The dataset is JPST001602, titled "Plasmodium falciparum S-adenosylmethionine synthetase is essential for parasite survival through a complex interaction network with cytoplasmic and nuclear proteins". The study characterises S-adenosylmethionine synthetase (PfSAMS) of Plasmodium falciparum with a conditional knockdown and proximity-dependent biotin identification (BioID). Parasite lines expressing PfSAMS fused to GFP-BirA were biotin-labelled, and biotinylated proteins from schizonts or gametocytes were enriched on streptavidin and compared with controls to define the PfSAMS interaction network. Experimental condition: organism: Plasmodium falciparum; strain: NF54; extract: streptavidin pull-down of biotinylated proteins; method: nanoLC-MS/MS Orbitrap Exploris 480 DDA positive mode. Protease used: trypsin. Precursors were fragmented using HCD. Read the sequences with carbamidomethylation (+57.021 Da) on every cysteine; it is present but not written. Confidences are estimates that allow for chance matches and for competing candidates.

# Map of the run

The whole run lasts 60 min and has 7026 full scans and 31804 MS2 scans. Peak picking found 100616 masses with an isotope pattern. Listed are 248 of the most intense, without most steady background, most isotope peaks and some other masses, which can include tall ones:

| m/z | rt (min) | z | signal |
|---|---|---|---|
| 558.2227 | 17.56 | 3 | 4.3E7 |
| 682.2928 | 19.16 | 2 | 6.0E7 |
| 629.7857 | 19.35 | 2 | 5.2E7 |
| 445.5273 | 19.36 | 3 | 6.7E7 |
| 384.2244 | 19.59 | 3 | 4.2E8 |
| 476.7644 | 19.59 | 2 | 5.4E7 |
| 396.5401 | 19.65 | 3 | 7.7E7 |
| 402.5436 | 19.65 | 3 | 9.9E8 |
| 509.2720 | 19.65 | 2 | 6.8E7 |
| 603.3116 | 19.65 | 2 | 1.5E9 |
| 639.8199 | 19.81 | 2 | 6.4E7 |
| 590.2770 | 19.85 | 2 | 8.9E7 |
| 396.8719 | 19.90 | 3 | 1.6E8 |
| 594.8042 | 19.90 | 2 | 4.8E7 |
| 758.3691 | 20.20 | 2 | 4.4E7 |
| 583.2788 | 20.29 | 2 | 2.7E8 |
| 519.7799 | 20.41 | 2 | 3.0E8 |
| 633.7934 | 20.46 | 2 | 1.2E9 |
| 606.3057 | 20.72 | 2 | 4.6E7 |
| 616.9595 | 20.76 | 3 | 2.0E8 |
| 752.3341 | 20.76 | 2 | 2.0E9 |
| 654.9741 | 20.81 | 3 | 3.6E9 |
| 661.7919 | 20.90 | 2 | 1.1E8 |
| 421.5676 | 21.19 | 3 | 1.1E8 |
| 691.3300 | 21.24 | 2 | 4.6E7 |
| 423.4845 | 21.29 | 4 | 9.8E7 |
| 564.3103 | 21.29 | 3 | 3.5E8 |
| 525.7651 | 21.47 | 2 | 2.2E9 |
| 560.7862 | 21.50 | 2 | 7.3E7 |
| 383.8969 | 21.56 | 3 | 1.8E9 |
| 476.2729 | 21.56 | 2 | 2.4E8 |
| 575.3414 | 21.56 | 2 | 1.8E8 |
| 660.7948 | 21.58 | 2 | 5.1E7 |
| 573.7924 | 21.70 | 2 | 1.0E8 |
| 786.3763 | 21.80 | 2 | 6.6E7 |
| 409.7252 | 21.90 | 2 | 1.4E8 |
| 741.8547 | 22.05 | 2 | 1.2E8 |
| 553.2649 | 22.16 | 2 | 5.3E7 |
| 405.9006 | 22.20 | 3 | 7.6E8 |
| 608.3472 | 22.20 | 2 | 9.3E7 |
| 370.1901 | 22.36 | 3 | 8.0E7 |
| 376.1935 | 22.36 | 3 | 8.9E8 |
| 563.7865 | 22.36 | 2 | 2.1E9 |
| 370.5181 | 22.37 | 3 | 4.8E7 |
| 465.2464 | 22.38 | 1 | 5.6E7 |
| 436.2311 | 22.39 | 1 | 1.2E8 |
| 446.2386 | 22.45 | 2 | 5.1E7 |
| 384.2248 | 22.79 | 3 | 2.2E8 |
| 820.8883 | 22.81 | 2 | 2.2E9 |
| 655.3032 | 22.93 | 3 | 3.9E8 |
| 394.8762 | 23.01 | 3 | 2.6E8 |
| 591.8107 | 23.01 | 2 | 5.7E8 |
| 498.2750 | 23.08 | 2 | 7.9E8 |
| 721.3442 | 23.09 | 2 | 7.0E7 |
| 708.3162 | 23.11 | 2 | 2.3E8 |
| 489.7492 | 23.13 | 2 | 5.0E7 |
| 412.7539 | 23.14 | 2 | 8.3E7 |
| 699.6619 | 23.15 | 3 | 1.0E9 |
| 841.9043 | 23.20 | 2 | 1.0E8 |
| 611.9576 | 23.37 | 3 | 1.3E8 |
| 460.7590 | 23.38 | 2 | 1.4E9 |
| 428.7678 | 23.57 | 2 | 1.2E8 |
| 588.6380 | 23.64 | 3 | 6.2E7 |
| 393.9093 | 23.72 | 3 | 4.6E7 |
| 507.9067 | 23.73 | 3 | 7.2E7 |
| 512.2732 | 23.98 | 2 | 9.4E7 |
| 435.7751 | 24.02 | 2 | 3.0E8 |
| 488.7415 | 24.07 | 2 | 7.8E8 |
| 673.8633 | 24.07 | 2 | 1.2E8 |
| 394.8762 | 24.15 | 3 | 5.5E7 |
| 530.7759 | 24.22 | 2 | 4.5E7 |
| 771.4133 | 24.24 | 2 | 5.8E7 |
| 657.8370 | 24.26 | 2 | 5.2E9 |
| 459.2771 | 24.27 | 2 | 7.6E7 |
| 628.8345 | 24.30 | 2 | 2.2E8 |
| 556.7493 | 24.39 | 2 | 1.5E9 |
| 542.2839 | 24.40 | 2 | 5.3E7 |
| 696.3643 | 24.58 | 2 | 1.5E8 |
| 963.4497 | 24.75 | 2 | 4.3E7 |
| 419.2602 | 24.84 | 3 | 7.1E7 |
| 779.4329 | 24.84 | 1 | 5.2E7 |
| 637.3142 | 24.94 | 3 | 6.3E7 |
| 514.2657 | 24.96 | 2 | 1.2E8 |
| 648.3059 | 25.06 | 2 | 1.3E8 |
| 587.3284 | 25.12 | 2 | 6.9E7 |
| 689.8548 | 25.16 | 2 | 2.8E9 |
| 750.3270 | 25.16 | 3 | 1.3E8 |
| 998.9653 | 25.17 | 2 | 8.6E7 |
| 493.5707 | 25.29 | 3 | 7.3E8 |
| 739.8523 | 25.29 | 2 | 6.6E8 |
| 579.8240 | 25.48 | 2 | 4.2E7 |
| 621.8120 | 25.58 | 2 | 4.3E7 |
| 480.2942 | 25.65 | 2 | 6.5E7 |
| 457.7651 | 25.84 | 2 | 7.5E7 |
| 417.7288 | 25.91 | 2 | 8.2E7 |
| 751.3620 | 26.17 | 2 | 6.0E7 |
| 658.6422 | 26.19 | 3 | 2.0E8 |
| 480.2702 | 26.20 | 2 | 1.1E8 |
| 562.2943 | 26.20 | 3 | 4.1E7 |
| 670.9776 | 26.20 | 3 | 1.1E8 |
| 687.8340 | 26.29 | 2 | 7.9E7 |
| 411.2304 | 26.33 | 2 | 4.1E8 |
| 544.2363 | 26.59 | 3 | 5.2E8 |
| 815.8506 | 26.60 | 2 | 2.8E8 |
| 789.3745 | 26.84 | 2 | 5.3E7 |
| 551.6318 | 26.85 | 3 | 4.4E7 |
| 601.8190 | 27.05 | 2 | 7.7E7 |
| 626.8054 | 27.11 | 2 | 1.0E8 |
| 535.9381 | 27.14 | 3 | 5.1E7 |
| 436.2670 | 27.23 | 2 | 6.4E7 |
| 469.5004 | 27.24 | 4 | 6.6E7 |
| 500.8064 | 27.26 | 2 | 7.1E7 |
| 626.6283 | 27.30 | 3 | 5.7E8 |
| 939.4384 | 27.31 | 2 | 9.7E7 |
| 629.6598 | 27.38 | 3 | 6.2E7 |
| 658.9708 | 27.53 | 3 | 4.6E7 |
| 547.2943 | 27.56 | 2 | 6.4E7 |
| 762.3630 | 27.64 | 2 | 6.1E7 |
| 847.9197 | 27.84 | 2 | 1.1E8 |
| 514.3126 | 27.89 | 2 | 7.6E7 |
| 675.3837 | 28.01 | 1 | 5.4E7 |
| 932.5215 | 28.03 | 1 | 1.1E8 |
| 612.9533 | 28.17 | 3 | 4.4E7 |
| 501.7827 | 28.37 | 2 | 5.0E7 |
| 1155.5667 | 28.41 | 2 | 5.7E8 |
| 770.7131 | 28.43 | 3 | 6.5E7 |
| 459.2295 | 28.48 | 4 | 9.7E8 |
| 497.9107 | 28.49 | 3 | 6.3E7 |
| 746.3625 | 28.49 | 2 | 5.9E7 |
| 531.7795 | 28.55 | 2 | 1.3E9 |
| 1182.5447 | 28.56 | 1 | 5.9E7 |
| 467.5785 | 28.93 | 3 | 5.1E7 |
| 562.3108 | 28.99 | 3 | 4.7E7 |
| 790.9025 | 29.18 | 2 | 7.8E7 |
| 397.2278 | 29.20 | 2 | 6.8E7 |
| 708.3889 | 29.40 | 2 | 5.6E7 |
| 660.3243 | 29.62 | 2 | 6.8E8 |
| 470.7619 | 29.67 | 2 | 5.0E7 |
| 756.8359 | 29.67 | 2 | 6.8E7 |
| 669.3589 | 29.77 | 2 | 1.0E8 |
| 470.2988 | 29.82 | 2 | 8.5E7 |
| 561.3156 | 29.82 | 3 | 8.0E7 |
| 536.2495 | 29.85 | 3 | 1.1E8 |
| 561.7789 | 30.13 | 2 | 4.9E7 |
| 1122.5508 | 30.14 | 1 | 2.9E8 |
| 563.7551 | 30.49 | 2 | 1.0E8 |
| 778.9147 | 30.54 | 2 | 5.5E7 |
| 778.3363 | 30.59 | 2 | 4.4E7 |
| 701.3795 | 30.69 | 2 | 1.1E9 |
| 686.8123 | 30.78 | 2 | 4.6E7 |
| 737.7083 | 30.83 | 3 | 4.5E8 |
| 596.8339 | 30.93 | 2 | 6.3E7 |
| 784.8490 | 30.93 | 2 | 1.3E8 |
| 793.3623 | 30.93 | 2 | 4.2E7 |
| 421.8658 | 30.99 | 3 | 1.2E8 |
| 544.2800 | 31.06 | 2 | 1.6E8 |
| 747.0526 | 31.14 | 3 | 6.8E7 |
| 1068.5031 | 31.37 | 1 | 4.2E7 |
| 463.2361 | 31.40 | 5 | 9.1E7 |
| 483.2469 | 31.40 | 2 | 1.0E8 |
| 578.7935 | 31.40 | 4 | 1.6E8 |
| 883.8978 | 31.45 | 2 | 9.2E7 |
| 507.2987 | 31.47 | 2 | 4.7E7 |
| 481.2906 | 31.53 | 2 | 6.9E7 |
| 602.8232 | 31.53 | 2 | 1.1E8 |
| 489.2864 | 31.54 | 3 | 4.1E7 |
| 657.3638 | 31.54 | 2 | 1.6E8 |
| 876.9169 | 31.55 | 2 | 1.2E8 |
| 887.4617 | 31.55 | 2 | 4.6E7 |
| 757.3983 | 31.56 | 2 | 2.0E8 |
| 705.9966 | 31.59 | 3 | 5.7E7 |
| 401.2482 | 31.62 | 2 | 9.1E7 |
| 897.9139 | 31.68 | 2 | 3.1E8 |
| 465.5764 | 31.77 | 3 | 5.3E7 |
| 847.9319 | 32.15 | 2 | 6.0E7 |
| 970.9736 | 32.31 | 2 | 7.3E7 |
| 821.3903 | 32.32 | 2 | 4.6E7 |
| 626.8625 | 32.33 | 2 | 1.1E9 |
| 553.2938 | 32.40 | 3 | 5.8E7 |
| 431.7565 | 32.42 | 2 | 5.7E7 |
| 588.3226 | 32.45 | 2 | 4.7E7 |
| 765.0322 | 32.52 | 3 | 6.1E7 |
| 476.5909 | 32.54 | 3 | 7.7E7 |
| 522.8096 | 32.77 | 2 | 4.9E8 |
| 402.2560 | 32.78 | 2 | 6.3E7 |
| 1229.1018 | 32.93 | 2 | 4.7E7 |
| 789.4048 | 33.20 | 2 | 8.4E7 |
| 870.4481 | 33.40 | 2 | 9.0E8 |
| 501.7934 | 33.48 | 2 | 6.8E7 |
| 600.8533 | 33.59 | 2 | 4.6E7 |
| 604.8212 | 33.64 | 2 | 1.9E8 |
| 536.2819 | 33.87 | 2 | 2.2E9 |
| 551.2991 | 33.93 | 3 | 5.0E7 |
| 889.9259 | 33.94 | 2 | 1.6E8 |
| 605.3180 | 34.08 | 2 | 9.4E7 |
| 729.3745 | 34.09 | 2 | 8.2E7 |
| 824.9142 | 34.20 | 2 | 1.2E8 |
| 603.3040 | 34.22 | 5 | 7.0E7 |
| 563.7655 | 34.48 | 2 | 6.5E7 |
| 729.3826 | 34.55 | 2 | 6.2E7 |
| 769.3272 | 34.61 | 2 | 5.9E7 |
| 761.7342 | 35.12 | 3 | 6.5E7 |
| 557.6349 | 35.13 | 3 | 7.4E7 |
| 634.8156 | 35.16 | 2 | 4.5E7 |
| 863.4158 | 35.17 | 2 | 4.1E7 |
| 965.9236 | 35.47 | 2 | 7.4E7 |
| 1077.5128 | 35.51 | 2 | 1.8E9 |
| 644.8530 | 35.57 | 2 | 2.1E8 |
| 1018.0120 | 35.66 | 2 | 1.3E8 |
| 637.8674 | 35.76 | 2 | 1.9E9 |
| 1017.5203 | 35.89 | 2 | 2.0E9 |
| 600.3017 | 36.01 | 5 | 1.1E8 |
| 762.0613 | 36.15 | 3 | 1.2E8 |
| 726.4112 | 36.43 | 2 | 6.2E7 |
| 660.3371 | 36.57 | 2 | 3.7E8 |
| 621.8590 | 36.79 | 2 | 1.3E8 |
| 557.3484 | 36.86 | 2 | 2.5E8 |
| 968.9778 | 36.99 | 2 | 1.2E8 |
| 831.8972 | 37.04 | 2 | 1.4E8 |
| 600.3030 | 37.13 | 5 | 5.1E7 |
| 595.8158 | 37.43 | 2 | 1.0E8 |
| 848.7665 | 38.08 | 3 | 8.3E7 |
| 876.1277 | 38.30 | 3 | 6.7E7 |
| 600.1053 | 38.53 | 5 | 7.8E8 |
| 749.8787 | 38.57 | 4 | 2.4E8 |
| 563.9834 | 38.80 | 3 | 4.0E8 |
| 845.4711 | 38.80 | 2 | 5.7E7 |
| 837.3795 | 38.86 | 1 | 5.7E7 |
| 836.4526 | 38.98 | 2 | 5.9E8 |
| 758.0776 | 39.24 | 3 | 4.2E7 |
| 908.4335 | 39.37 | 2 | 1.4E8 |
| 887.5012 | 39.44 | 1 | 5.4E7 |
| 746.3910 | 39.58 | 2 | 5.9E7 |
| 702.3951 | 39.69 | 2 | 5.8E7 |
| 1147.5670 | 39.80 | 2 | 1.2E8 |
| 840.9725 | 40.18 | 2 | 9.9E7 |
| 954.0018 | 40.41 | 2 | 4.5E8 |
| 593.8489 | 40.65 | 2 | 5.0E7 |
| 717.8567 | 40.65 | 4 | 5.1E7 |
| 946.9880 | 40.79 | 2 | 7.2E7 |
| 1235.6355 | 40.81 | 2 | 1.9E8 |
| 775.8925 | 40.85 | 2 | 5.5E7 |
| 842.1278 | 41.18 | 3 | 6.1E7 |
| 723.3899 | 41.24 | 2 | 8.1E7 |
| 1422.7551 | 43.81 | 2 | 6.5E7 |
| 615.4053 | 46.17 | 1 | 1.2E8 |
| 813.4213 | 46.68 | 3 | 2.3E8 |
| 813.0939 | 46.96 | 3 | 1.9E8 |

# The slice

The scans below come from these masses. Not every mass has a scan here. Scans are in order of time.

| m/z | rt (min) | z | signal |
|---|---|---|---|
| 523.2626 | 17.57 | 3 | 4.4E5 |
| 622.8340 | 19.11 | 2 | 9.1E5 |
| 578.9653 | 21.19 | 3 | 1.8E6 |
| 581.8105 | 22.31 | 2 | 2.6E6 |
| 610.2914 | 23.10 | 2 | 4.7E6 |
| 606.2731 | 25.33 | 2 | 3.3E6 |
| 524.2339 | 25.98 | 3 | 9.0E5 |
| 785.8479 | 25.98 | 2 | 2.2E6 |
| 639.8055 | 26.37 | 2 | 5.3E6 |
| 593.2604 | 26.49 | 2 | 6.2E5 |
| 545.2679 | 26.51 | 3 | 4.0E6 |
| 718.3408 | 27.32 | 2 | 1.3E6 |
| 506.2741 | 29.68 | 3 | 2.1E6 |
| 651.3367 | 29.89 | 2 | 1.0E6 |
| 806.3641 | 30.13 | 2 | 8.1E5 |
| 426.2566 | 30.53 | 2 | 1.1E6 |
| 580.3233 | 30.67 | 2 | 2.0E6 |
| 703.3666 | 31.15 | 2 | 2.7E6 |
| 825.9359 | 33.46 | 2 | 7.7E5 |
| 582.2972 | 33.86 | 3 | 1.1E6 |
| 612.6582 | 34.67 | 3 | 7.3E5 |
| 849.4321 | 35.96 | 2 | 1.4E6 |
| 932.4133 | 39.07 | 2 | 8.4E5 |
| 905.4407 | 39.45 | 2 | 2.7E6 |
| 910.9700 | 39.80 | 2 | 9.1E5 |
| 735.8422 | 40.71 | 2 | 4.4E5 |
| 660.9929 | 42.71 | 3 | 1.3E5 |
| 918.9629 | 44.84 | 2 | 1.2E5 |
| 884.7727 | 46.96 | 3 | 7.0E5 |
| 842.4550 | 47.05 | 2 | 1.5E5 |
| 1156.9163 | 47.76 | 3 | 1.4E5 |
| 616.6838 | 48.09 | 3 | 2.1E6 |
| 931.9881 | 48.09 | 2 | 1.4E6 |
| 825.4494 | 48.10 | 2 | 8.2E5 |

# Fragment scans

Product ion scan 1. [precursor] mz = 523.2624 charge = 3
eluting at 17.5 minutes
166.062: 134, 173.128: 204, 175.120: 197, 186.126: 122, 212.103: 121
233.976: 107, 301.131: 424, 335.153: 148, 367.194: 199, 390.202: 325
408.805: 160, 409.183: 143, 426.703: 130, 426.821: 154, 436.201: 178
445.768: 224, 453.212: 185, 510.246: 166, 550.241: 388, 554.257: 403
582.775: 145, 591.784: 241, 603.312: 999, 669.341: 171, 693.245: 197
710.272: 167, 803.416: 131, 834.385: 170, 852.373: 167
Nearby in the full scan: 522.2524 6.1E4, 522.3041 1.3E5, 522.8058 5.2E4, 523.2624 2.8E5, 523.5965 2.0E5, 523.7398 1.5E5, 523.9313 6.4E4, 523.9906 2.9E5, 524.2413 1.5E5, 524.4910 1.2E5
Interpretation: ISHDTPNSINVNEK
Match confidence: strong
Marked peaks:
390.20  y3
603.31  y5
803.42  y7
453.21  b4
554.26  b5
852.37  b8
426.70  b8++
834.39  b8-H2O
173.13  a2
212.10  internal-PN

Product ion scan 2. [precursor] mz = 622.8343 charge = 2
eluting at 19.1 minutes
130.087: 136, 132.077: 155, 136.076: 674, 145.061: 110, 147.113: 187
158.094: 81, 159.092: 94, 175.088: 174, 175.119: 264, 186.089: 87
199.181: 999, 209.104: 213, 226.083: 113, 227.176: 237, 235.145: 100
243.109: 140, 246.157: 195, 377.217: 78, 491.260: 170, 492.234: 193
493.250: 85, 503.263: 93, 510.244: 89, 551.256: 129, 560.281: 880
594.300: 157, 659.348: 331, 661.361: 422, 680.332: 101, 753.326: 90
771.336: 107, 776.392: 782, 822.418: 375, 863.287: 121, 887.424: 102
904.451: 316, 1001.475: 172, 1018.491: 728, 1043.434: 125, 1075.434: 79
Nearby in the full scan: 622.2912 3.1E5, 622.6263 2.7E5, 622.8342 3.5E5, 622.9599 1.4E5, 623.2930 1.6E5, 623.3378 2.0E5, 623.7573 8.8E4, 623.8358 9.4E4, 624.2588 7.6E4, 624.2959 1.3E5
Interpretation: LINQN[Deamidated]GINTTR
Match confidence: very strong
Marked peaks:
175.12  y1
377.22  y3
491.26  y4
661.36  y6
776.39  y7
904.45  y8
1018.49  y9
227.18  b2
158.09  y1-NH3
887.42  y8-NH3
1001.48  y9-NH3
199.18  a2
243.11  internal-NQ

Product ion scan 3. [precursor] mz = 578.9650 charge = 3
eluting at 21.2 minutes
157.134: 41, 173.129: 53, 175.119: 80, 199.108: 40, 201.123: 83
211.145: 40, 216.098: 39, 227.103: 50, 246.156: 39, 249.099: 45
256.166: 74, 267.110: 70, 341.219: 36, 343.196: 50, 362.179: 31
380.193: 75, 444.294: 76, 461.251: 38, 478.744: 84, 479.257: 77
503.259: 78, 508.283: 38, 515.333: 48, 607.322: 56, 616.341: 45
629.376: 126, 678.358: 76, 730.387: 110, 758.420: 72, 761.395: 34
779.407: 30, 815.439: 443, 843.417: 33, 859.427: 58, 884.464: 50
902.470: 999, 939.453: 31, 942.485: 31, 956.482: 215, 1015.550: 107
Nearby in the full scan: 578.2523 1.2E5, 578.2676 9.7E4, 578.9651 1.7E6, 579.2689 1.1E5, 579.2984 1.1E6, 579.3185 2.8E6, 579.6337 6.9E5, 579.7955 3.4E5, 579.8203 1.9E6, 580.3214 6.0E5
Interpretation: EHLVQATPENLQEAR
Match confidence: very strong
Marked peaks:
175.12  y1
246.16  y2
503.26  y4
616.34  y5
730.39  y6
859.43  y7
956.48  y8
478.74  y8++
267.11  b2
380.19  b3
607.32  b5
678.36  b6
779.41  b7
939.45  y8-NH3
249.10  b2-H2O
362.18  b3-H2O
461.25  b4-H2O
761.40  b7-H2O
341.22  internal-LVQ
Likely interfering peptide: AAISGENAGLVR [z=2] - b3 256.17, b4 343.20, y4 444.29, y5 515.33, y6 629.38, y7 758.42, y8 815.44, y9 902.47, y10 1015.55

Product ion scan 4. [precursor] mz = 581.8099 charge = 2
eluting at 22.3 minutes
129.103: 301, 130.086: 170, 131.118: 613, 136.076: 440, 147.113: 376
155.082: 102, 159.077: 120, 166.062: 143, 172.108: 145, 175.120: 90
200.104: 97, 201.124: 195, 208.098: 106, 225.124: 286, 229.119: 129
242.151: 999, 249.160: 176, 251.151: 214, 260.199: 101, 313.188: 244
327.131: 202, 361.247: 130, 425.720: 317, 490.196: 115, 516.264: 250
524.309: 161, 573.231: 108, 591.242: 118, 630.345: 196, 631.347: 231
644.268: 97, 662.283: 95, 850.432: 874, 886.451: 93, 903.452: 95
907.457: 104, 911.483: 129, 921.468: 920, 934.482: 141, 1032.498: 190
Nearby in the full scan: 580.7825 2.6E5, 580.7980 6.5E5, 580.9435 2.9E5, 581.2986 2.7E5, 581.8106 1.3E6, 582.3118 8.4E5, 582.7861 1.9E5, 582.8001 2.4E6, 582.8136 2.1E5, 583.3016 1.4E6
Interpretation: IQAPNDYTIK
Match confidence: very strong
Marked peaks:
147.11  y1
260.20  y2
361.25  y3
524.31  y4
850.43  y7
425.72  y7++
921.47  y8
242.15  b2
313.19  b3
129.10  y1-H2O
130.09  y1-NH3
903.45  y8-H2O
1032.50  y9-NH3
516.26  y9-H2O++
225.12  b2-NH3
172.11  internal-QA-CO
200.10  internal-QA
327.13  internal-PND
490.20  internal-PNDY
591.24  internal-PNDYT
136.08  Imm-Y

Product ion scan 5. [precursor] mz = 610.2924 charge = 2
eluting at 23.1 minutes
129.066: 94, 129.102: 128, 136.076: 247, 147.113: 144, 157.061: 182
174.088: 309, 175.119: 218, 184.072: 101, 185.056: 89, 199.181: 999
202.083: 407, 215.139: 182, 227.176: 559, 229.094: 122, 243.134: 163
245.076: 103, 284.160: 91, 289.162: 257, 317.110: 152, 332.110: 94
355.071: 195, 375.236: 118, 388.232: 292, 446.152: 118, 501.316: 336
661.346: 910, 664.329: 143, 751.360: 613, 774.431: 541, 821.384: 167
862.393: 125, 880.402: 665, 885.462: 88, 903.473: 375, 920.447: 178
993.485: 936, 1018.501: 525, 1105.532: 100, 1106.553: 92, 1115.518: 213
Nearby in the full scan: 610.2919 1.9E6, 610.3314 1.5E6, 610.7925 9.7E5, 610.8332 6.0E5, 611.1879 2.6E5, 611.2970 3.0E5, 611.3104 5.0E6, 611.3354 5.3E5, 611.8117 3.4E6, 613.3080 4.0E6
Interpretation: NSDELCIVNR
Match confidence: very strong
Marked peaks:
175.12  y1
289.16  y2
388.23  y3
501.32  y4
661.35  y5
774.43  y6
903.47  y7
1018.50  y8
1105.53  y9
202.08  b2
317.11  b3
446.15  b4
885.46  y7-H2O
184.07  b2-H2O
185.06  b2-NH3
174.09  a2
215.14  internal-EL-CO
243.13  internal-EL
245.08  internal-DE
332.11  internal-SDE
Likely interfering peptide: LIIESSSDTVR [z=2] - b2 227.18, y3 375.24, y6 664.33, y7 751.36, y8 880.40, y9 993.49

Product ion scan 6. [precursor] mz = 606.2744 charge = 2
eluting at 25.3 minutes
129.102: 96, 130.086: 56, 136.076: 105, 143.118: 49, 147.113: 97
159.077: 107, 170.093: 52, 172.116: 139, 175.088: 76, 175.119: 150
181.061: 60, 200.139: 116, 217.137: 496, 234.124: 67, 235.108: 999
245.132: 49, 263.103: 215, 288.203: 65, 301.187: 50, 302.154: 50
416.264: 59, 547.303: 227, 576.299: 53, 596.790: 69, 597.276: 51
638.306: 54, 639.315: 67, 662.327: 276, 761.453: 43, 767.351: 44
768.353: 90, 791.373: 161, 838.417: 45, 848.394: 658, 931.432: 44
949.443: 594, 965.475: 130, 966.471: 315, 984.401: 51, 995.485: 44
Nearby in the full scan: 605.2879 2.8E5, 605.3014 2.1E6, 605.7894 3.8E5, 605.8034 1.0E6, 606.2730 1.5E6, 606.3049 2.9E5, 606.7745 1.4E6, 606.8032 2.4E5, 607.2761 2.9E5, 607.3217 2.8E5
Interpretation: DFTGEDMQLR
Match confidence: very strong
Marked peaks:
175.12  y1
288.20  y2
416.26  y3
547.30  y4
662.33  y5
791.37  y6
848.39  y7
949.44  y8
263.10  b2
931.43  y8-H2O
235.11  a2
159.08  internal-TG

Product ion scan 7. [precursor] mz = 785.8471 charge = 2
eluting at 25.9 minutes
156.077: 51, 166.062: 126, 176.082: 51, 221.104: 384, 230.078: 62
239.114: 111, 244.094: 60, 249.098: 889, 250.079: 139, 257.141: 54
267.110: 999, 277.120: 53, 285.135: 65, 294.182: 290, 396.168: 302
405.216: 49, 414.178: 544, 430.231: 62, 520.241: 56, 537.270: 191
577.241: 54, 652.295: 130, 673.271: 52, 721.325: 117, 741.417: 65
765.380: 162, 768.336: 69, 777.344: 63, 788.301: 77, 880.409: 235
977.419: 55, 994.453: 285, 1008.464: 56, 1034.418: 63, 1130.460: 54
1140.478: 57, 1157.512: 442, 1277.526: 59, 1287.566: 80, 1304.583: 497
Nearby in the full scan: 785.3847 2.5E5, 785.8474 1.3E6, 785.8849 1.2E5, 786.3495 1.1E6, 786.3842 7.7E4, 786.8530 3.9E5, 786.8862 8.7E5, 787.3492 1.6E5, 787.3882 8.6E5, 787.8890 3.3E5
Interpretation: EHFYNDLDNEFK
Match confidence: very strong
Marked peaks:
294.18  y2
537.27  y4
652.30  y5
765.38  y6
880.41  y7
994.45  y8
1157.51  y9
1304.58  y10
721.33  y11++
267.11  b2
414.18  b3
577.24  b4
1034.42  b8
405.22  y3-H2O
520.24  y4-NH3
977.42  y8-NH3
1140.48  y9-NH3
1287.57  y10-NH3
249.10  b2-H2O
396.17  b3-H2O
673.27  b5-H2O
788.30  b6-H2O
1130.46  b9-H2O
239.11  a2
230.08  internal-ND
244.09  internal-NE
257.14  internal-HF-CO
277.12  internal-EF
285.14  internal-HF

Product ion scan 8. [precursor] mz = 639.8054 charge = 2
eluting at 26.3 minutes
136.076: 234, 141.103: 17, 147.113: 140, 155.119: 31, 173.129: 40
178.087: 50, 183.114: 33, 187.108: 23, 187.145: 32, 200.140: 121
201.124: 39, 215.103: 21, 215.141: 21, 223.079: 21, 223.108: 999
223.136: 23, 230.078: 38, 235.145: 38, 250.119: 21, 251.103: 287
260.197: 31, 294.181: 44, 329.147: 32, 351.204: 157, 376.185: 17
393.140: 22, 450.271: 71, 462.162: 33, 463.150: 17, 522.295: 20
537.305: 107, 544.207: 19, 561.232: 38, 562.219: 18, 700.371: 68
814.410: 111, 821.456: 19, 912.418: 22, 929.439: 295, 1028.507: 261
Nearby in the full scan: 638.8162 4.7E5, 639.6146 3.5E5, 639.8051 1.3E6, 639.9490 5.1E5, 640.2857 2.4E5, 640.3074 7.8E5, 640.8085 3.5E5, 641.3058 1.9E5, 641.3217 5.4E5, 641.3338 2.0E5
Interpretation: SYVDNYSVGFK
Match confidence: very strong
Marked peaks:
147.11  y1
294.18  y2
351.20  y3
450.27  y4
537.31  y5
700.37  y6
814.41  y7
929.44  y8
1028.51  y9
251.10  b2
912.42  y8-NH3
561.23  b5-H2O
562.22  b5-NH3
223.11  a2
187.11  internal-SV
215.10  internal-VD
230.08  internal-DN
329.15  internal-VDN
393.14  internal-DNY
136.08  Imm-Y

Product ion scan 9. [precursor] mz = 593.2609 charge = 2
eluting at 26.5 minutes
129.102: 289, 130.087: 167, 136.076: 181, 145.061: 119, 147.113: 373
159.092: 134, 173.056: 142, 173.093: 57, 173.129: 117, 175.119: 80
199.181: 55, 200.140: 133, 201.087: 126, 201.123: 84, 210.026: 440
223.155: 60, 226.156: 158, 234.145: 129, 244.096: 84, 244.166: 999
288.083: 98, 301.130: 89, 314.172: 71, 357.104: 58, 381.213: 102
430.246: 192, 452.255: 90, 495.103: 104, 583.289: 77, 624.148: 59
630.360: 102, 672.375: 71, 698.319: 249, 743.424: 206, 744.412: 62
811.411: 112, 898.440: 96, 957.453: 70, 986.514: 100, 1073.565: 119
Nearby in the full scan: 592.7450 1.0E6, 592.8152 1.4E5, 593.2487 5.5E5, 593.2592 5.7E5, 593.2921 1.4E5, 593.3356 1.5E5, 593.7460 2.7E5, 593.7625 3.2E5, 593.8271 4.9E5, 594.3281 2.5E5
Interpretation: DGDSIDMAFSK
Match confidence: very strong
Marked peaks:
147.11  y1
234.15  y2
381.21  y3
452.26  y4
583.29  y5
698.32  y6
898.44  y8
173.06  b2
288.08  b3
129.10  y1-H2O
130.09  y1-NH3
357.10  b4-H2O
145.06  a2

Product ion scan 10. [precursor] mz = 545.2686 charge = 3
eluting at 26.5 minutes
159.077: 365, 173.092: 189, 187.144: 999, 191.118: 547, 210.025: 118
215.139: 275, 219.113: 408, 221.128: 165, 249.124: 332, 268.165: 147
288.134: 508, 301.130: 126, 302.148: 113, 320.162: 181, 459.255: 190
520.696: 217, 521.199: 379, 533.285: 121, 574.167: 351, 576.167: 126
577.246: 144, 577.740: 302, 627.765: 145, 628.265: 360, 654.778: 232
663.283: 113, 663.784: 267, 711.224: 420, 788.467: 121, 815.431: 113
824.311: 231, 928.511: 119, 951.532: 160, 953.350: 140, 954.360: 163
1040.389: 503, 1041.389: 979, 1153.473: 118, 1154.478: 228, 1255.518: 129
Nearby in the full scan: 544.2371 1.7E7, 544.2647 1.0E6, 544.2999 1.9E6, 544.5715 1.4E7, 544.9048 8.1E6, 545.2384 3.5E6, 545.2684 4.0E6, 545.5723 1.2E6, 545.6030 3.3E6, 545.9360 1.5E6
Interpretation: FEEYHLELNPSQK
Match confidence: strong
Marked peaks:
459.26  y4
815.43  y7
928.51  y8
533.29  y9++
173.09  y3-NH3++
221.13  y4-H2O++
249.12  a2

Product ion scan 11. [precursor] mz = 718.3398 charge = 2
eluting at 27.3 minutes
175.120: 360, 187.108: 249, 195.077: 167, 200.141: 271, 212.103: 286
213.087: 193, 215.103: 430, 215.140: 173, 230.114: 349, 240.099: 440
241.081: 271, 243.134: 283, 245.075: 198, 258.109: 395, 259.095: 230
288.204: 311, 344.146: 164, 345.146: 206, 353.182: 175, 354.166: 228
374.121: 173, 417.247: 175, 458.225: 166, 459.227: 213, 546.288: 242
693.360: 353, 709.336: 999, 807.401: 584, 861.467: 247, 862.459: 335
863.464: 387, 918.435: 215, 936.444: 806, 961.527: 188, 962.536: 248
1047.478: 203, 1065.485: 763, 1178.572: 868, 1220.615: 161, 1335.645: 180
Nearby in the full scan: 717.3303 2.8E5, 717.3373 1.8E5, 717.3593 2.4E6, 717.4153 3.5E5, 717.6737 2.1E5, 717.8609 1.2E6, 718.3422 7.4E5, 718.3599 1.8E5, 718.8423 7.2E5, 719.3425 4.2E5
Interpretation: QELEENFEELR
Match confidence: very strong
Marked peaks:
175.12  y1
288.20  y2
417.25  y3
546.29  y4
693.36  y5
807.40  y6
936.44  y7
1065.49  y8
1178.57  y9
258.11  b2
918.44  y7-H2O
1047.48  y8-H2O
240.10  b2-H2O
241.08  b2-NH3
353.18  b3-H2O
354.17  b3-NH3
230.11  a2
709.34  parent-H2O++
215.14  internal-EL-CO
243.13  internal-EL
259.10  internal-EE

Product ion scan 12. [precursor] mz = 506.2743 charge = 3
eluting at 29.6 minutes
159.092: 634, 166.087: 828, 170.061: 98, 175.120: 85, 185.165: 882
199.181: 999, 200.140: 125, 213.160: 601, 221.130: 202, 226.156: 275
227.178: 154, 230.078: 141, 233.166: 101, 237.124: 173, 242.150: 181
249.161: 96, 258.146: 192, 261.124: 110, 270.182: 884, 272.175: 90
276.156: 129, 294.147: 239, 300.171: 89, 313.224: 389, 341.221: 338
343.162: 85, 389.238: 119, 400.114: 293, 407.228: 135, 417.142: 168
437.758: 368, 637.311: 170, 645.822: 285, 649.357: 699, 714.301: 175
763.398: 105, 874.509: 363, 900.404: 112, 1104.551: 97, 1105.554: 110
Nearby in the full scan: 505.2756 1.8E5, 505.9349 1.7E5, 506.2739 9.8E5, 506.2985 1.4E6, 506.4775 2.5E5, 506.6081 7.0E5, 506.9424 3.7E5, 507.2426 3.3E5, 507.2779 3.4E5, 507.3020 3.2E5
Interpretation: LIWDDPKPYIEK
Match confidence: very strong
Marked peaks:
276.16  y2
389.24  y3
649.36  y5
874.51  y7
437.76  y7++
1104.55  y9
645.82  y10++
227.18  b2
258.15  y2-H2O
637.31  y10-NH3++
199.18  a2
417.14  internal-WDD
159.09  Imm-W
1105.55  y9 iso1

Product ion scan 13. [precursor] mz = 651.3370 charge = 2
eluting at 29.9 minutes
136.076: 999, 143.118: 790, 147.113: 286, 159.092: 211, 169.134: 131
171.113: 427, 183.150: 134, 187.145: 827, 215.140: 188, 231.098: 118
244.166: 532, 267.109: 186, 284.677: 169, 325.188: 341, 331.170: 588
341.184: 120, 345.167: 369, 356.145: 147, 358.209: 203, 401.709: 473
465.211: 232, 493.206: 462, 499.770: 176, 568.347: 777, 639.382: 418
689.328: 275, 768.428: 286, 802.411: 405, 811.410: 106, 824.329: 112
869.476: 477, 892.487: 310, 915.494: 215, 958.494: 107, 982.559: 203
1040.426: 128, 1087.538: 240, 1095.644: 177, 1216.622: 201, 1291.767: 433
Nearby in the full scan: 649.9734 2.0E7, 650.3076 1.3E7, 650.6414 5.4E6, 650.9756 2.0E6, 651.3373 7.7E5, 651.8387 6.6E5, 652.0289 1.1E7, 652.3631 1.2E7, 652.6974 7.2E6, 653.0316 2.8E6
Interpretation: TIEYSLYDGIK
Match confidence: strong
Marked peaks:
147.11  y1
958.49  y8
1087.54  y9
215.14  b2
187.15  a2
136.08  Imm-Y
Likely interfering peptide: VAPEEHPVLLTEAPLNPK [z=3] - b2 171.11, y2 244.17, y3 358.21, y5 568.35, y6 639.38, y7 768.43, y8 869.48, y9 982.56, y10 1095.64, y12 1291.77

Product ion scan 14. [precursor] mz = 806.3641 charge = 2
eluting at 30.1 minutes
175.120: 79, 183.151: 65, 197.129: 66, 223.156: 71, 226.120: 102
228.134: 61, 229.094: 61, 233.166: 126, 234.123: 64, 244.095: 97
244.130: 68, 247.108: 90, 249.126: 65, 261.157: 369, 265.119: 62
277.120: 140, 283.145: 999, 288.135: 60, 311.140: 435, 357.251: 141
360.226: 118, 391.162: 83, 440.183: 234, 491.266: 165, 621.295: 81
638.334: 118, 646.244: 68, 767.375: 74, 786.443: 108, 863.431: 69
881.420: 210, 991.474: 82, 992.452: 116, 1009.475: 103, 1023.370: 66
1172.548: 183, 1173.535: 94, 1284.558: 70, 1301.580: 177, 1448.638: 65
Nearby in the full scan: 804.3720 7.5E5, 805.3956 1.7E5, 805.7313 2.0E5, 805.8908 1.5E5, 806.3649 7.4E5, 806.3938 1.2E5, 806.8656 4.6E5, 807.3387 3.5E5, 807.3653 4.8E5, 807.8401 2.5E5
Interpretation: YFEYQNEFMVNK
Match confidence: very strong
Marked peaks:
261.16  y2
360.23  y3
491.27  y4
638.33  y5
767.38  y6
881.42  y7
1009.48  y8
1172.55  y9
1301.58  y10
1448.64  y11
311.14  b2
440.18  b3
244.13  y2-NH3
621.30  y5-NH3
991.47  y8-H2O
992.45  y8-NH3
1284.56  y10-NH3
283.15  a2
244.10  internal-NE
249.13  internal-FE-CO
277.12  internal-FE
391.16  internal-NEF

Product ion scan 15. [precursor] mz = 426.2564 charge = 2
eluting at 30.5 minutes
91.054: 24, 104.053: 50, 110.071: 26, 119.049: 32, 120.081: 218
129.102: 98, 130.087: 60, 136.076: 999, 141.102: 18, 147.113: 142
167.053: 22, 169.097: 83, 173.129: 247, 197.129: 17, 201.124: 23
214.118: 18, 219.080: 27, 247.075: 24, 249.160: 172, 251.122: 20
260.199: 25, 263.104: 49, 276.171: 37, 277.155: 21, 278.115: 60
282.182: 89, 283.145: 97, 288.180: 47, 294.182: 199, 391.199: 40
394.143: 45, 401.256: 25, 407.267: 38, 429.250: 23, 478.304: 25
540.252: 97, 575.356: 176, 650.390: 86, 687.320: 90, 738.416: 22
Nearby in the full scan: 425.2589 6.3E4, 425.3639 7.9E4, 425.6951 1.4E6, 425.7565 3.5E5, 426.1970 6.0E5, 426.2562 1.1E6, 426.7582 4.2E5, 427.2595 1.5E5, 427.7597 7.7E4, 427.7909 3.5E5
Interpretation: IYPALFK
Match confidence: very strong
Marked peaks:
147.11  y1
294.18  y2
407.27  y3
478.30  y4
575.36  y5
288.18  y5++
738.42  y6
277.16  b2
129.10  y1-H2O
130.09  y1-NH3
276.17  y2-H2O
249.16  a2
141.10  internal-PA-CO
169.10  internal-PA
282.18  internal-PAL
429.25  internal-PALF
120.08  Imm-F
136.08  Imm-Y

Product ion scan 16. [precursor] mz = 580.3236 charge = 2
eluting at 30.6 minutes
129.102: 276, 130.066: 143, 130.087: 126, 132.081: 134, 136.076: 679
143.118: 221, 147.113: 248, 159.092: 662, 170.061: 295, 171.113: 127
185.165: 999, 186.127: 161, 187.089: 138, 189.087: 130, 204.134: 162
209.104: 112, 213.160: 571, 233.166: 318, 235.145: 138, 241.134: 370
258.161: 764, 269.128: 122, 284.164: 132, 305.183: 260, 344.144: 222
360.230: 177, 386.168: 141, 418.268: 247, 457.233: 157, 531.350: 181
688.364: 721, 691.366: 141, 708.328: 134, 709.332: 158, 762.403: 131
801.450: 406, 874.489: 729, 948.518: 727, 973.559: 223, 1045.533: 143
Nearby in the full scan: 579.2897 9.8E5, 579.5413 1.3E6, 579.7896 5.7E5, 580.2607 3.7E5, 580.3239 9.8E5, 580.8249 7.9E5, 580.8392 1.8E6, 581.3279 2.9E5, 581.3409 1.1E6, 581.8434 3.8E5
Interpretation: WVDEVIIGTK
Match confidence: very strong
Marked peaks:
147.11  y1
305.18  y3
418.27  y4
531.35  y5
874.49  y8
973.56  y9
129.10  y1-H2O
130.09  y1-NH3
258.16  a2
344.14  internal-VDE
457.23  internal-DEVI
159.09  Imm-W
Likely interfering peptide: LVFLGEQAVGK [z=2] - y2 204.13, b2 213.16, b3 360.23, y7 688.36, y8 801.45, y9 948.52

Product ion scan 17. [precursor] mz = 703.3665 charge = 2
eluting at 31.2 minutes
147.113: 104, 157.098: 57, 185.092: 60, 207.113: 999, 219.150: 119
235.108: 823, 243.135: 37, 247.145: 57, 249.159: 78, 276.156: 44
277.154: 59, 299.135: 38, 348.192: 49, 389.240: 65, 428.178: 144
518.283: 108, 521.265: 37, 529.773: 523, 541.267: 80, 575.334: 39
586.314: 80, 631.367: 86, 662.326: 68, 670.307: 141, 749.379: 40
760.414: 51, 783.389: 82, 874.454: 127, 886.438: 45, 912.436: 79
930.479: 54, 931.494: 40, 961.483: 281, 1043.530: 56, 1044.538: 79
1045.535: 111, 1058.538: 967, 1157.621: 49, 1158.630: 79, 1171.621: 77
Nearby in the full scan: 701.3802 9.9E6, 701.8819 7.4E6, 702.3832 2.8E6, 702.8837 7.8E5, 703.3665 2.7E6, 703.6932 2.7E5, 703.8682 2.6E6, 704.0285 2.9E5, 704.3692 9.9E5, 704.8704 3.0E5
Interpretation: SFLPSNEIELEK
Match confidence: very strong
Marked peaks:
147.11  y1
276.16  y2
389.24  y3
518.28  y4
631.37  y5
760.41  y6
874.45  y7
961.48  y8
1058.54  y9
529.77  y9++
1171.62  y10
586.31  y10++
235.11  b2
348.19  b3
521.27  y9-NH3++
207.11  a2
157.10  internal-PS-CO
185.09  internal-PS
243.14  internal-EI
299.14  internal-PSN
428.18  internal-PSNE
541.27  internal-PSNEI
670.31  internal-PSNEIE

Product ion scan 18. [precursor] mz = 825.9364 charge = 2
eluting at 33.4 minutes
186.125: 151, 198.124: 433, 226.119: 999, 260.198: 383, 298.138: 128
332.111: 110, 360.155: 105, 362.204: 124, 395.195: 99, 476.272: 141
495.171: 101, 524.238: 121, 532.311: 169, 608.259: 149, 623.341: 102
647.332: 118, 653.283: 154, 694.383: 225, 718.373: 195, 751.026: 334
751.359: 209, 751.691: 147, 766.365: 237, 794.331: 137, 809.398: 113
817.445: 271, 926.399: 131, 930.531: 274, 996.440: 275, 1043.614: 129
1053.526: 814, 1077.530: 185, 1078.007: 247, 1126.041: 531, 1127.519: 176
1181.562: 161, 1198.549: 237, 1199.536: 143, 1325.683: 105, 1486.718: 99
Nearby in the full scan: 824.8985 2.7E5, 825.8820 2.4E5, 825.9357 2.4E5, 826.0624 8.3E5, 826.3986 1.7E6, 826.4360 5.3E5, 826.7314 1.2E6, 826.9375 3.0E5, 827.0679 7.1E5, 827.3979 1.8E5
Interpretation: ISDEYLIVADGITNK
Match confidence: very strong
Marked peaks:
362.20  y3
532.31  y5
718.37  y7
817.45  y8
930.53  y9
1043.61  y10
608.26  b5
298.14  b3-H2O

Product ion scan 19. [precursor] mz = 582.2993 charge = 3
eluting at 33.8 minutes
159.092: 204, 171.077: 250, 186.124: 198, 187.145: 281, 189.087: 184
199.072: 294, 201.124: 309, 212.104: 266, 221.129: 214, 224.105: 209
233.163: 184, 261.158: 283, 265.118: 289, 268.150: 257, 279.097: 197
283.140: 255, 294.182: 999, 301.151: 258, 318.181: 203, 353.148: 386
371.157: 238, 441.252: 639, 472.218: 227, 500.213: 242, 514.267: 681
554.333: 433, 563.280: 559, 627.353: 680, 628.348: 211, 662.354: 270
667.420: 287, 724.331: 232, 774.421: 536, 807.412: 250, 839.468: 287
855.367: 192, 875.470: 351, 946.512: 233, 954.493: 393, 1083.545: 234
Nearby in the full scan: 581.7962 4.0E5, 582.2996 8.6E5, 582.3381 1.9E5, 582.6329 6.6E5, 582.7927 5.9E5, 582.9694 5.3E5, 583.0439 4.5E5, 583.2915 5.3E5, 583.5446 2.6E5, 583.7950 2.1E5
Interpretation: GKDYVVEDGDIIFFK
Match confidence: very strong
Marked peaks:
294.18  y2
441.25  y3
221.13  y3++
554.33  y4
667.42  y5
839.47  y7
954.49  y8
1083.55  y9
186.12  b2
301.15  b3
563.28  b5
662.35  b6
283.14  b3-H2O

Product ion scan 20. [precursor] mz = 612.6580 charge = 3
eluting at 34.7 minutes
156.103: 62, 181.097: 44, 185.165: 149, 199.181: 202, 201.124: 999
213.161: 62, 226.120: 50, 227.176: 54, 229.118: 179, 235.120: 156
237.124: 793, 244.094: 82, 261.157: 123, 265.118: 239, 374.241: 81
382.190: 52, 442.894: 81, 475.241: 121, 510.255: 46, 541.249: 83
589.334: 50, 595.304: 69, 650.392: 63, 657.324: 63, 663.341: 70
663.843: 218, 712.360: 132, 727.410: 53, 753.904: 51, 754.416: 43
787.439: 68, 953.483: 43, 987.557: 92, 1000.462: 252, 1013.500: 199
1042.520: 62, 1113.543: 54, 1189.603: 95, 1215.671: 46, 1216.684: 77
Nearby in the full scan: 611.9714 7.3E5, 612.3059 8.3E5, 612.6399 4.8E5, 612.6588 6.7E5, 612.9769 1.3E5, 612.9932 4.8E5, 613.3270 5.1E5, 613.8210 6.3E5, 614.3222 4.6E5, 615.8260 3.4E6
Interpretation: DITYQDLSIHYLINK
Match confidence: very strong
Marked peaks:
261.16  y2
374.24  y3
650.39  y5
787.44  y6
987.56  y8
1215.67  y10
753.90  y12++
229.12  b2
663.84  y11-NH3++
201.12  a2

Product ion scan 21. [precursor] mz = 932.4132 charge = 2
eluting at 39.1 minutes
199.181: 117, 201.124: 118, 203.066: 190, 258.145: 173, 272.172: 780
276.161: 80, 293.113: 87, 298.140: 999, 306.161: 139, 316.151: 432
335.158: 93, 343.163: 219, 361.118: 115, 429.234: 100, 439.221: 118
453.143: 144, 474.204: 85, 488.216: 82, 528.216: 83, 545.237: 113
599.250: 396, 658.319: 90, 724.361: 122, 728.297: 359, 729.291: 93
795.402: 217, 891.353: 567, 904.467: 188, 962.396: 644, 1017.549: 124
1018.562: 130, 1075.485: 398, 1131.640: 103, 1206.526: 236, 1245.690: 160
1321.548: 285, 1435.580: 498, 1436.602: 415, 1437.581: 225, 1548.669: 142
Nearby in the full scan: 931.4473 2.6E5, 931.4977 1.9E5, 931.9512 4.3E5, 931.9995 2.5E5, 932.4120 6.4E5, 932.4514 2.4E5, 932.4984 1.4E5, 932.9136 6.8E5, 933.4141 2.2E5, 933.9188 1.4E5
Interpretation: DSLLNDMLAYECYEK
Match confidence: very strong
Marked peaks:
439.22  y3
599.25  y4
728.30  y5
891.35  y6
962.40  y7
1075.49  y8
1206.53  y9
1321.55  y10
1435.58  y11
1548.67  y12
203.07  b2
316.15  b3
429.23  b4
258.15  y2-H2O
298.14  b3-H2O
201.12  internal-SL
293.11  internal-YE
343.16  internal-LND
361.12  internal-NDM
453.14  internal-YEC
474.20  internal-LNDM

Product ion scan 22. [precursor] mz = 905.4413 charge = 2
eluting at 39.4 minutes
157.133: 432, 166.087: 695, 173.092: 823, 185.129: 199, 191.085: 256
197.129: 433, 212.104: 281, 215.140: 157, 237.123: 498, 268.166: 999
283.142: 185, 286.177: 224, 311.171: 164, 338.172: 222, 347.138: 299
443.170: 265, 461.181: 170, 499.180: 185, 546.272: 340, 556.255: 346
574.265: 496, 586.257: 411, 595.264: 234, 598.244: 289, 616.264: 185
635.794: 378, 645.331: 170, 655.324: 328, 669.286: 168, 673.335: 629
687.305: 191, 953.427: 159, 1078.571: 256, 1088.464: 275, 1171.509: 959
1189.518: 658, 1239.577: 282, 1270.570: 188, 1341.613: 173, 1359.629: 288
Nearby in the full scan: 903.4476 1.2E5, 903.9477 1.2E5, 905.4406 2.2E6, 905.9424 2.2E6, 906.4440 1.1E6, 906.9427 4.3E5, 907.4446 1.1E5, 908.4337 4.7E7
Interpretation: SMQGGLVGNDETVALTAF
Match confidence: very strong
Marked peaks:
166.09  y1
237.12  y2
338.17  y3
347.14  b3
461.18  b5
574.27  b6
673.34  b7
1088.46  b11
1189.52  b12
1359.63  b14
443.17  b5-H2O
556.26  b6-H2O
655.32  b7-H2O
1171.51  b12-H2O
1270.57  b13-H2O
1341.61  b14-H2O
191.09  a2
546.27  a6
157.13  internal-AL-CO
173.09  internal-TA
185.13  internal-AL
197.13  internal-LT-H2O
215.14  internal-LT
268.17  internal-ALT-H2O
286.18  internal-ALT

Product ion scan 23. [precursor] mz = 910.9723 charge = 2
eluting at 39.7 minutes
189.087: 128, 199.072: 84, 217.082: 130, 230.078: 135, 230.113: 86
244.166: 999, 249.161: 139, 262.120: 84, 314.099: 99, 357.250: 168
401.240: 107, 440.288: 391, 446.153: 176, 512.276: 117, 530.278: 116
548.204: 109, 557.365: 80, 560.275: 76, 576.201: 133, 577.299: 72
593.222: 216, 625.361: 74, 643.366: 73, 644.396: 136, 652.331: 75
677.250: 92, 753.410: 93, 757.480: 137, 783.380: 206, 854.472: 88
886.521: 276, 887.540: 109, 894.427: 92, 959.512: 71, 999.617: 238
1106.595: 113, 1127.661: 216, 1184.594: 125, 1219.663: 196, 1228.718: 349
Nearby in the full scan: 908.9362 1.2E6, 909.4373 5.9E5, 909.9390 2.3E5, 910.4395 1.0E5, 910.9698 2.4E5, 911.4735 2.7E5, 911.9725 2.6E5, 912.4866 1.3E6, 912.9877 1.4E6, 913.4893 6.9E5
Interpretation: DTDNFTQIEISSIIPK
Match confidence: very strong
Marked peaks:
244.17  y2
357.25  y3
557.37  y5
644.40  y6
757.48  y7
886.52  y8
999.62  y9
1127.66  y10
1228.72  y11
217.08  b2
446.15  b4
593.22  b5
199.07  b2-H2O
314.10  b3-H2O
576.20  b5-NH3
677.25  b6-NH3
189.09  a2
230.08  internal-DN
230.11  internal-TQ
262.12  internal-NF
401.24  internal-ISSI

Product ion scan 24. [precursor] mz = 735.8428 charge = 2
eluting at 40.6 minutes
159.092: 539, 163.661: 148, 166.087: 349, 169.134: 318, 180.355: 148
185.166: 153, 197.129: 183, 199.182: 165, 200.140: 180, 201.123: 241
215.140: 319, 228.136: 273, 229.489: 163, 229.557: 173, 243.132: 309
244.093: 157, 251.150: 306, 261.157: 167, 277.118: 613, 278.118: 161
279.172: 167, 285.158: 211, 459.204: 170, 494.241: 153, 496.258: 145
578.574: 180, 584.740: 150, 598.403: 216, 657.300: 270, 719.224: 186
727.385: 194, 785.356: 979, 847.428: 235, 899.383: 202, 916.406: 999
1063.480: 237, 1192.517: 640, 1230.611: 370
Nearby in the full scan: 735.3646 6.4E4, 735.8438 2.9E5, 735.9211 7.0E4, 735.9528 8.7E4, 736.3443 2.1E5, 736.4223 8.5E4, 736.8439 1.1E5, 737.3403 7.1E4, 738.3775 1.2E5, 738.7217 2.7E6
Interpretation: HIYQDQMFELF
Match confidence: very strong
Marked peaks:
166.09  y1
279.17  y2
251.15  b2
657.30  b5
785.36  b6
916.41  b7
1063.48  b8
1192.52  b9
899.38  b7-NH3

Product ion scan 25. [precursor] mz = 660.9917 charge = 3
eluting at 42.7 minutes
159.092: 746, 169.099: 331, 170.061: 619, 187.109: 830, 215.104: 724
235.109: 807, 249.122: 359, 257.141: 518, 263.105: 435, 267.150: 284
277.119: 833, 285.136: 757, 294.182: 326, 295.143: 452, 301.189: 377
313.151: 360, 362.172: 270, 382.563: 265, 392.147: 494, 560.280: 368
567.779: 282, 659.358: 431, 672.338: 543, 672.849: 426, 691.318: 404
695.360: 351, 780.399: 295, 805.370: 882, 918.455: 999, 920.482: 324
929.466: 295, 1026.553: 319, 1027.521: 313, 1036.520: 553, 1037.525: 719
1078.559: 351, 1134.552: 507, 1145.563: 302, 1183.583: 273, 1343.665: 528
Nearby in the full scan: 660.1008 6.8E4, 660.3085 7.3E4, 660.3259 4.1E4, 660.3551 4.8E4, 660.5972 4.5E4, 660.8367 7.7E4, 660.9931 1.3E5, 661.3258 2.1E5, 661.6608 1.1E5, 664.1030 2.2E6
Interpretation: VDFEFPTNILNFEMHK
Match confidence: strong
Marked peaks:
691.32  y5
805.37  y6
918.46  y7
1145.56  y9
1343.67  y11
672.34  y11++
215.10  b2
362.17  b3
267.15  y2-NH3
187.11  a2
313.15  internal-PTN
392.15  internal-DFE

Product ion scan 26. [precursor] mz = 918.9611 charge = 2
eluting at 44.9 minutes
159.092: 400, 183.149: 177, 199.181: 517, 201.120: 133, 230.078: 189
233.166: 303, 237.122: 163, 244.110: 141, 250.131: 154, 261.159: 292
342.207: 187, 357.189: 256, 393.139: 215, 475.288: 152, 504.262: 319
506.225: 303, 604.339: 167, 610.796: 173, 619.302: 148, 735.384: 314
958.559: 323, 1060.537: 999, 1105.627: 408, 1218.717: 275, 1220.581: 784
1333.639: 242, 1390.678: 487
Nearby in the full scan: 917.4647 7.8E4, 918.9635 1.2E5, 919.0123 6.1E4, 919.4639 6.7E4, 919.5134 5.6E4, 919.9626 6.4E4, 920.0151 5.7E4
Interpretation: IFWGICPIDVFQEGR
Match confidence: strong
Marked peaks:
735.38  y6
1060.54  y9
1220.58  y10
610.80  y10++
1333.64  y11
1390.68  y12
261.16  b2
504.26  b4
233.17  a2
244.11  internal-WG
159.09  Imm-W

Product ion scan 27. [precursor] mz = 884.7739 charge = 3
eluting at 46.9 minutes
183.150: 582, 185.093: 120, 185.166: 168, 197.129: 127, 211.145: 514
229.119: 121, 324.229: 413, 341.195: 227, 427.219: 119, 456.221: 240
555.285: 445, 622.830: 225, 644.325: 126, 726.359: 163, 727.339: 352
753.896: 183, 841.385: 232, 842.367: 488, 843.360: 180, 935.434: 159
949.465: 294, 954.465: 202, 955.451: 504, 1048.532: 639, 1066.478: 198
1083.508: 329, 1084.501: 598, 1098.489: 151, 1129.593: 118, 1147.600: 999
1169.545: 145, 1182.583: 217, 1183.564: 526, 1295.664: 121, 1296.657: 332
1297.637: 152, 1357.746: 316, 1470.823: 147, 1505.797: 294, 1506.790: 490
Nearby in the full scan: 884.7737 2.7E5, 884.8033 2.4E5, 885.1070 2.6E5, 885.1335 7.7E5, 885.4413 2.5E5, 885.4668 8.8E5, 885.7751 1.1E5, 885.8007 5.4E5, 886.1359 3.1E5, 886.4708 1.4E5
Interpretation: PSLEQPVLTLEEFAYGFHEFGNK
Match confidence: strong
Marked peaks:
935.43  y8
1098.49  y9
1169.55  y10
185.09  b2
427.22  b4
555.29  b5

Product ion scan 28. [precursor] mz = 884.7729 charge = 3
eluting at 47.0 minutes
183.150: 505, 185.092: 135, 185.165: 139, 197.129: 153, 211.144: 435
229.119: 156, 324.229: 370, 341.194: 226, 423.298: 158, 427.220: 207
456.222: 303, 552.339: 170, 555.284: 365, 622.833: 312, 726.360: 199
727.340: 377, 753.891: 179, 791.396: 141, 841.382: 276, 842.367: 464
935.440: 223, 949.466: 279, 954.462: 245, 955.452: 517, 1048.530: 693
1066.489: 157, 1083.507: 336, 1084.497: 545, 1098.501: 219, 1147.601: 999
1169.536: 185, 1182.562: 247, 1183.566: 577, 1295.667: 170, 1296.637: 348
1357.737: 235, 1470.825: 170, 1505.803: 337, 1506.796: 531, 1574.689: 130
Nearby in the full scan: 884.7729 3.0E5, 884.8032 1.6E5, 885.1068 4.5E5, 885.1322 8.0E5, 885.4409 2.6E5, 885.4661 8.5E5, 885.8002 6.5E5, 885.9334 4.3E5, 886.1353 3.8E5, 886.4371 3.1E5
The same precursor as scan 27 and at about the same time. Shared peaks include that scan's b2, b4, b5, y8, y9 and y10.
Interpretation: PSLEQPVLTLEEFAYGFHEFGNK
Match confidence: strong
Marked peaks:
935.44  y8
1098.50  y9
1169.54  y10
1574.69  y13
185.09  b2
427.22  b4
555.28  b5

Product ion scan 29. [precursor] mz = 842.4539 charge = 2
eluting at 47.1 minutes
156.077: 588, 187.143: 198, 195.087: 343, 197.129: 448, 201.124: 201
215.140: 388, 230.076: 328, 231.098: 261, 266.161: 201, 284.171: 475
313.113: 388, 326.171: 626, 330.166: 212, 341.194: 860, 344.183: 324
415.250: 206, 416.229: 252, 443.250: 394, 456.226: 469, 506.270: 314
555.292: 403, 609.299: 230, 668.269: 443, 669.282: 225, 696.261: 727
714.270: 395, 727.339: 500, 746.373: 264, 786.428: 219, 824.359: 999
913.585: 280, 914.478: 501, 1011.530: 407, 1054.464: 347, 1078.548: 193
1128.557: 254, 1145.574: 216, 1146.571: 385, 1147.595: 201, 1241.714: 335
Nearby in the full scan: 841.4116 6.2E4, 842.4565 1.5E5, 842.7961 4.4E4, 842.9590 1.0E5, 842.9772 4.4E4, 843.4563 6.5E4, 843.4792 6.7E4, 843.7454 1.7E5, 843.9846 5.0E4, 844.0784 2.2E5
Interpretation: ITEVINEVEQIFLH
Match confidence: very strong
Marked peaks:
156.08  y1
416.23  y3
786.43  y6
1128.56  y9
215.14  b2
344.18  b3
443.25  b4
197.13  b2-H2O
326.17  b3-H2O
187.14  a2
330.17  internal-TEV

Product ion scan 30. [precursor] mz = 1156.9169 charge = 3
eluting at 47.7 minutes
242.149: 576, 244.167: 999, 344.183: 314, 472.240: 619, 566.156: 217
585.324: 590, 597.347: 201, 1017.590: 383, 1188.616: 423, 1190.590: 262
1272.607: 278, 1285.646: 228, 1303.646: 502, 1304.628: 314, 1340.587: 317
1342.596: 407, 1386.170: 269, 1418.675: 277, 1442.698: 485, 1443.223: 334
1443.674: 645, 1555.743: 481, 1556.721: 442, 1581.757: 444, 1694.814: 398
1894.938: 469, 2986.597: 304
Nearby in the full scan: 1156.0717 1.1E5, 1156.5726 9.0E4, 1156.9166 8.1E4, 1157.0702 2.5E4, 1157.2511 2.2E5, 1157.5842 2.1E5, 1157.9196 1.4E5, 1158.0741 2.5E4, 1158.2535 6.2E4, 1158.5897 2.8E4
Interpretation: TELQLIDITEDGFVSLLYDN[Deamidated]GDTKDDLSLPK
Match confidence: strong
Marked peaks:
244.17  y2
1188.62  y11
1303.65  y12
1418.68  y13
1581.76  y14
1694.81  y15
1894.94  y17
1386.17  y25++
1442.70  y26++
344.18  b3
472.24  b4
585.32  b5
1556.72  b28++
1285.65  y12-H2O
242.15  internal-LQ

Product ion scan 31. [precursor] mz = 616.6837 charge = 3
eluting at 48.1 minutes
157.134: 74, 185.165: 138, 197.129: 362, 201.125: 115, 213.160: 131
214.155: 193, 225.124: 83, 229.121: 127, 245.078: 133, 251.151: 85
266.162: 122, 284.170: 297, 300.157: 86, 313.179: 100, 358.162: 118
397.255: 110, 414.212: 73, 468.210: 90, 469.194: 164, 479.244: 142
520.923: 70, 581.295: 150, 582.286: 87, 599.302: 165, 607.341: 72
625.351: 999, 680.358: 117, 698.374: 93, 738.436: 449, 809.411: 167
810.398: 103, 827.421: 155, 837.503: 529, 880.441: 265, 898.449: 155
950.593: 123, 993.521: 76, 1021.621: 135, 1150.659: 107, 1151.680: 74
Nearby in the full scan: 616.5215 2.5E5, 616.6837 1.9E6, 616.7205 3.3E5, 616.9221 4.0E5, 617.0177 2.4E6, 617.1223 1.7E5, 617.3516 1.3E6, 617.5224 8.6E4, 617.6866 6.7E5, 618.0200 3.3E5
Interpretation: QIEDLVEAIVLPMLHK
Match confidence: very strong
Marked peaks:
284.17  y2
397.26  y3
625.35  y5
313.18  y5++
738.44  y6
837.50  y7
950.59  y8
1021.62  y9
1150.66  y10
599.30  b5
698.37  b6
827.42  b7
898.45  b8
266.16  y2-H2O
225.12  b2-NH3
468.21  b4-H2O
469.19  b4-NH3
581.30  b5-H2O
582.29  b5-NH3
680.36  b6-H2O
809.41  b7-H2O
810.40  b7-NH3
880.44  b8-H2O
993.52  b9-H2O
214.16  a2
185.17  internal-LV-CO
213.16  internal-LV
245.08  internal-ED
251.15  internal-LH
300.16  internal-VEA
358.16  internal-IED
479.24  internal-PMLH

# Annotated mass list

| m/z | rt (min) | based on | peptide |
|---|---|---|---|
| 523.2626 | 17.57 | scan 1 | ISHDTPNSINVNEK |
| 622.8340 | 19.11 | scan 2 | LINQN[Deamidated]GINTTR |
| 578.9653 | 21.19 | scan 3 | EHLVQATPENLQEAR |
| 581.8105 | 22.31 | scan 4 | IQAPNDYTIK |
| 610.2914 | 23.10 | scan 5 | NSDELCIVNR |
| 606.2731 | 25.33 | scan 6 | DFTGEDMQLR |
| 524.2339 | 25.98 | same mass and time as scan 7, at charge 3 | EHFYNDLDNEFK |
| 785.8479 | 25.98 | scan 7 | EHFYNDLDNEFK |
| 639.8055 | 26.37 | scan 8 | SYVDNYSVGFK |
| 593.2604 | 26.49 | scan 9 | DGDSIDMAFSK |
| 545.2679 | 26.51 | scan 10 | FEEYHLELNPSQK |
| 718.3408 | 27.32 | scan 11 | QELEENFEELR |
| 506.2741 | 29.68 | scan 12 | LIWDDPKPYIEK |
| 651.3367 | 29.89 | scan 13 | TIEYSLYDGIK |
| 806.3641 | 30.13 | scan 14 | YFEYQNEFMVNK |
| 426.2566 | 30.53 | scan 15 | IYPALFK |
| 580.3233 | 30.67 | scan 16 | WVDEVIIGTK |
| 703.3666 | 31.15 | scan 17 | SFLPSNEIELEK |
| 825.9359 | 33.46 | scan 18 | ISDEYLIVADGITNK |
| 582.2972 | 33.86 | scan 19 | GKDYVVEDGDIIFFK |
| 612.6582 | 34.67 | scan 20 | DITYQDLSIHYLINK |
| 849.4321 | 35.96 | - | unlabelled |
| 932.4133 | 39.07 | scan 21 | DSLLNDMLAYECYEK |
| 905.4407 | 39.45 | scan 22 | SMQGGLVGNDETVALTAF |
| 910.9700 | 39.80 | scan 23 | DTDNFTQIEISSIIPK |
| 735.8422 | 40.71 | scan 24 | HIYQDQMFELF |
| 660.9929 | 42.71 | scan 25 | VDFEFPTNILNFEMHK |
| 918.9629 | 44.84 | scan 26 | IFWGICPIDVFQEGR |
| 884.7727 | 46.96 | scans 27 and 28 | PSLEQPVLTLEEFAYGFHEFGNK |
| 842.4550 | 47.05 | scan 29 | ITEVINEVEQIFLH |
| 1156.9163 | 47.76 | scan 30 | TELQLIDITEDGFVSLLYDN[Deamidated]GDTKDDLSLPK |
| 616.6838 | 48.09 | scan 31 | QIEDLVEAIVLPMLHK |
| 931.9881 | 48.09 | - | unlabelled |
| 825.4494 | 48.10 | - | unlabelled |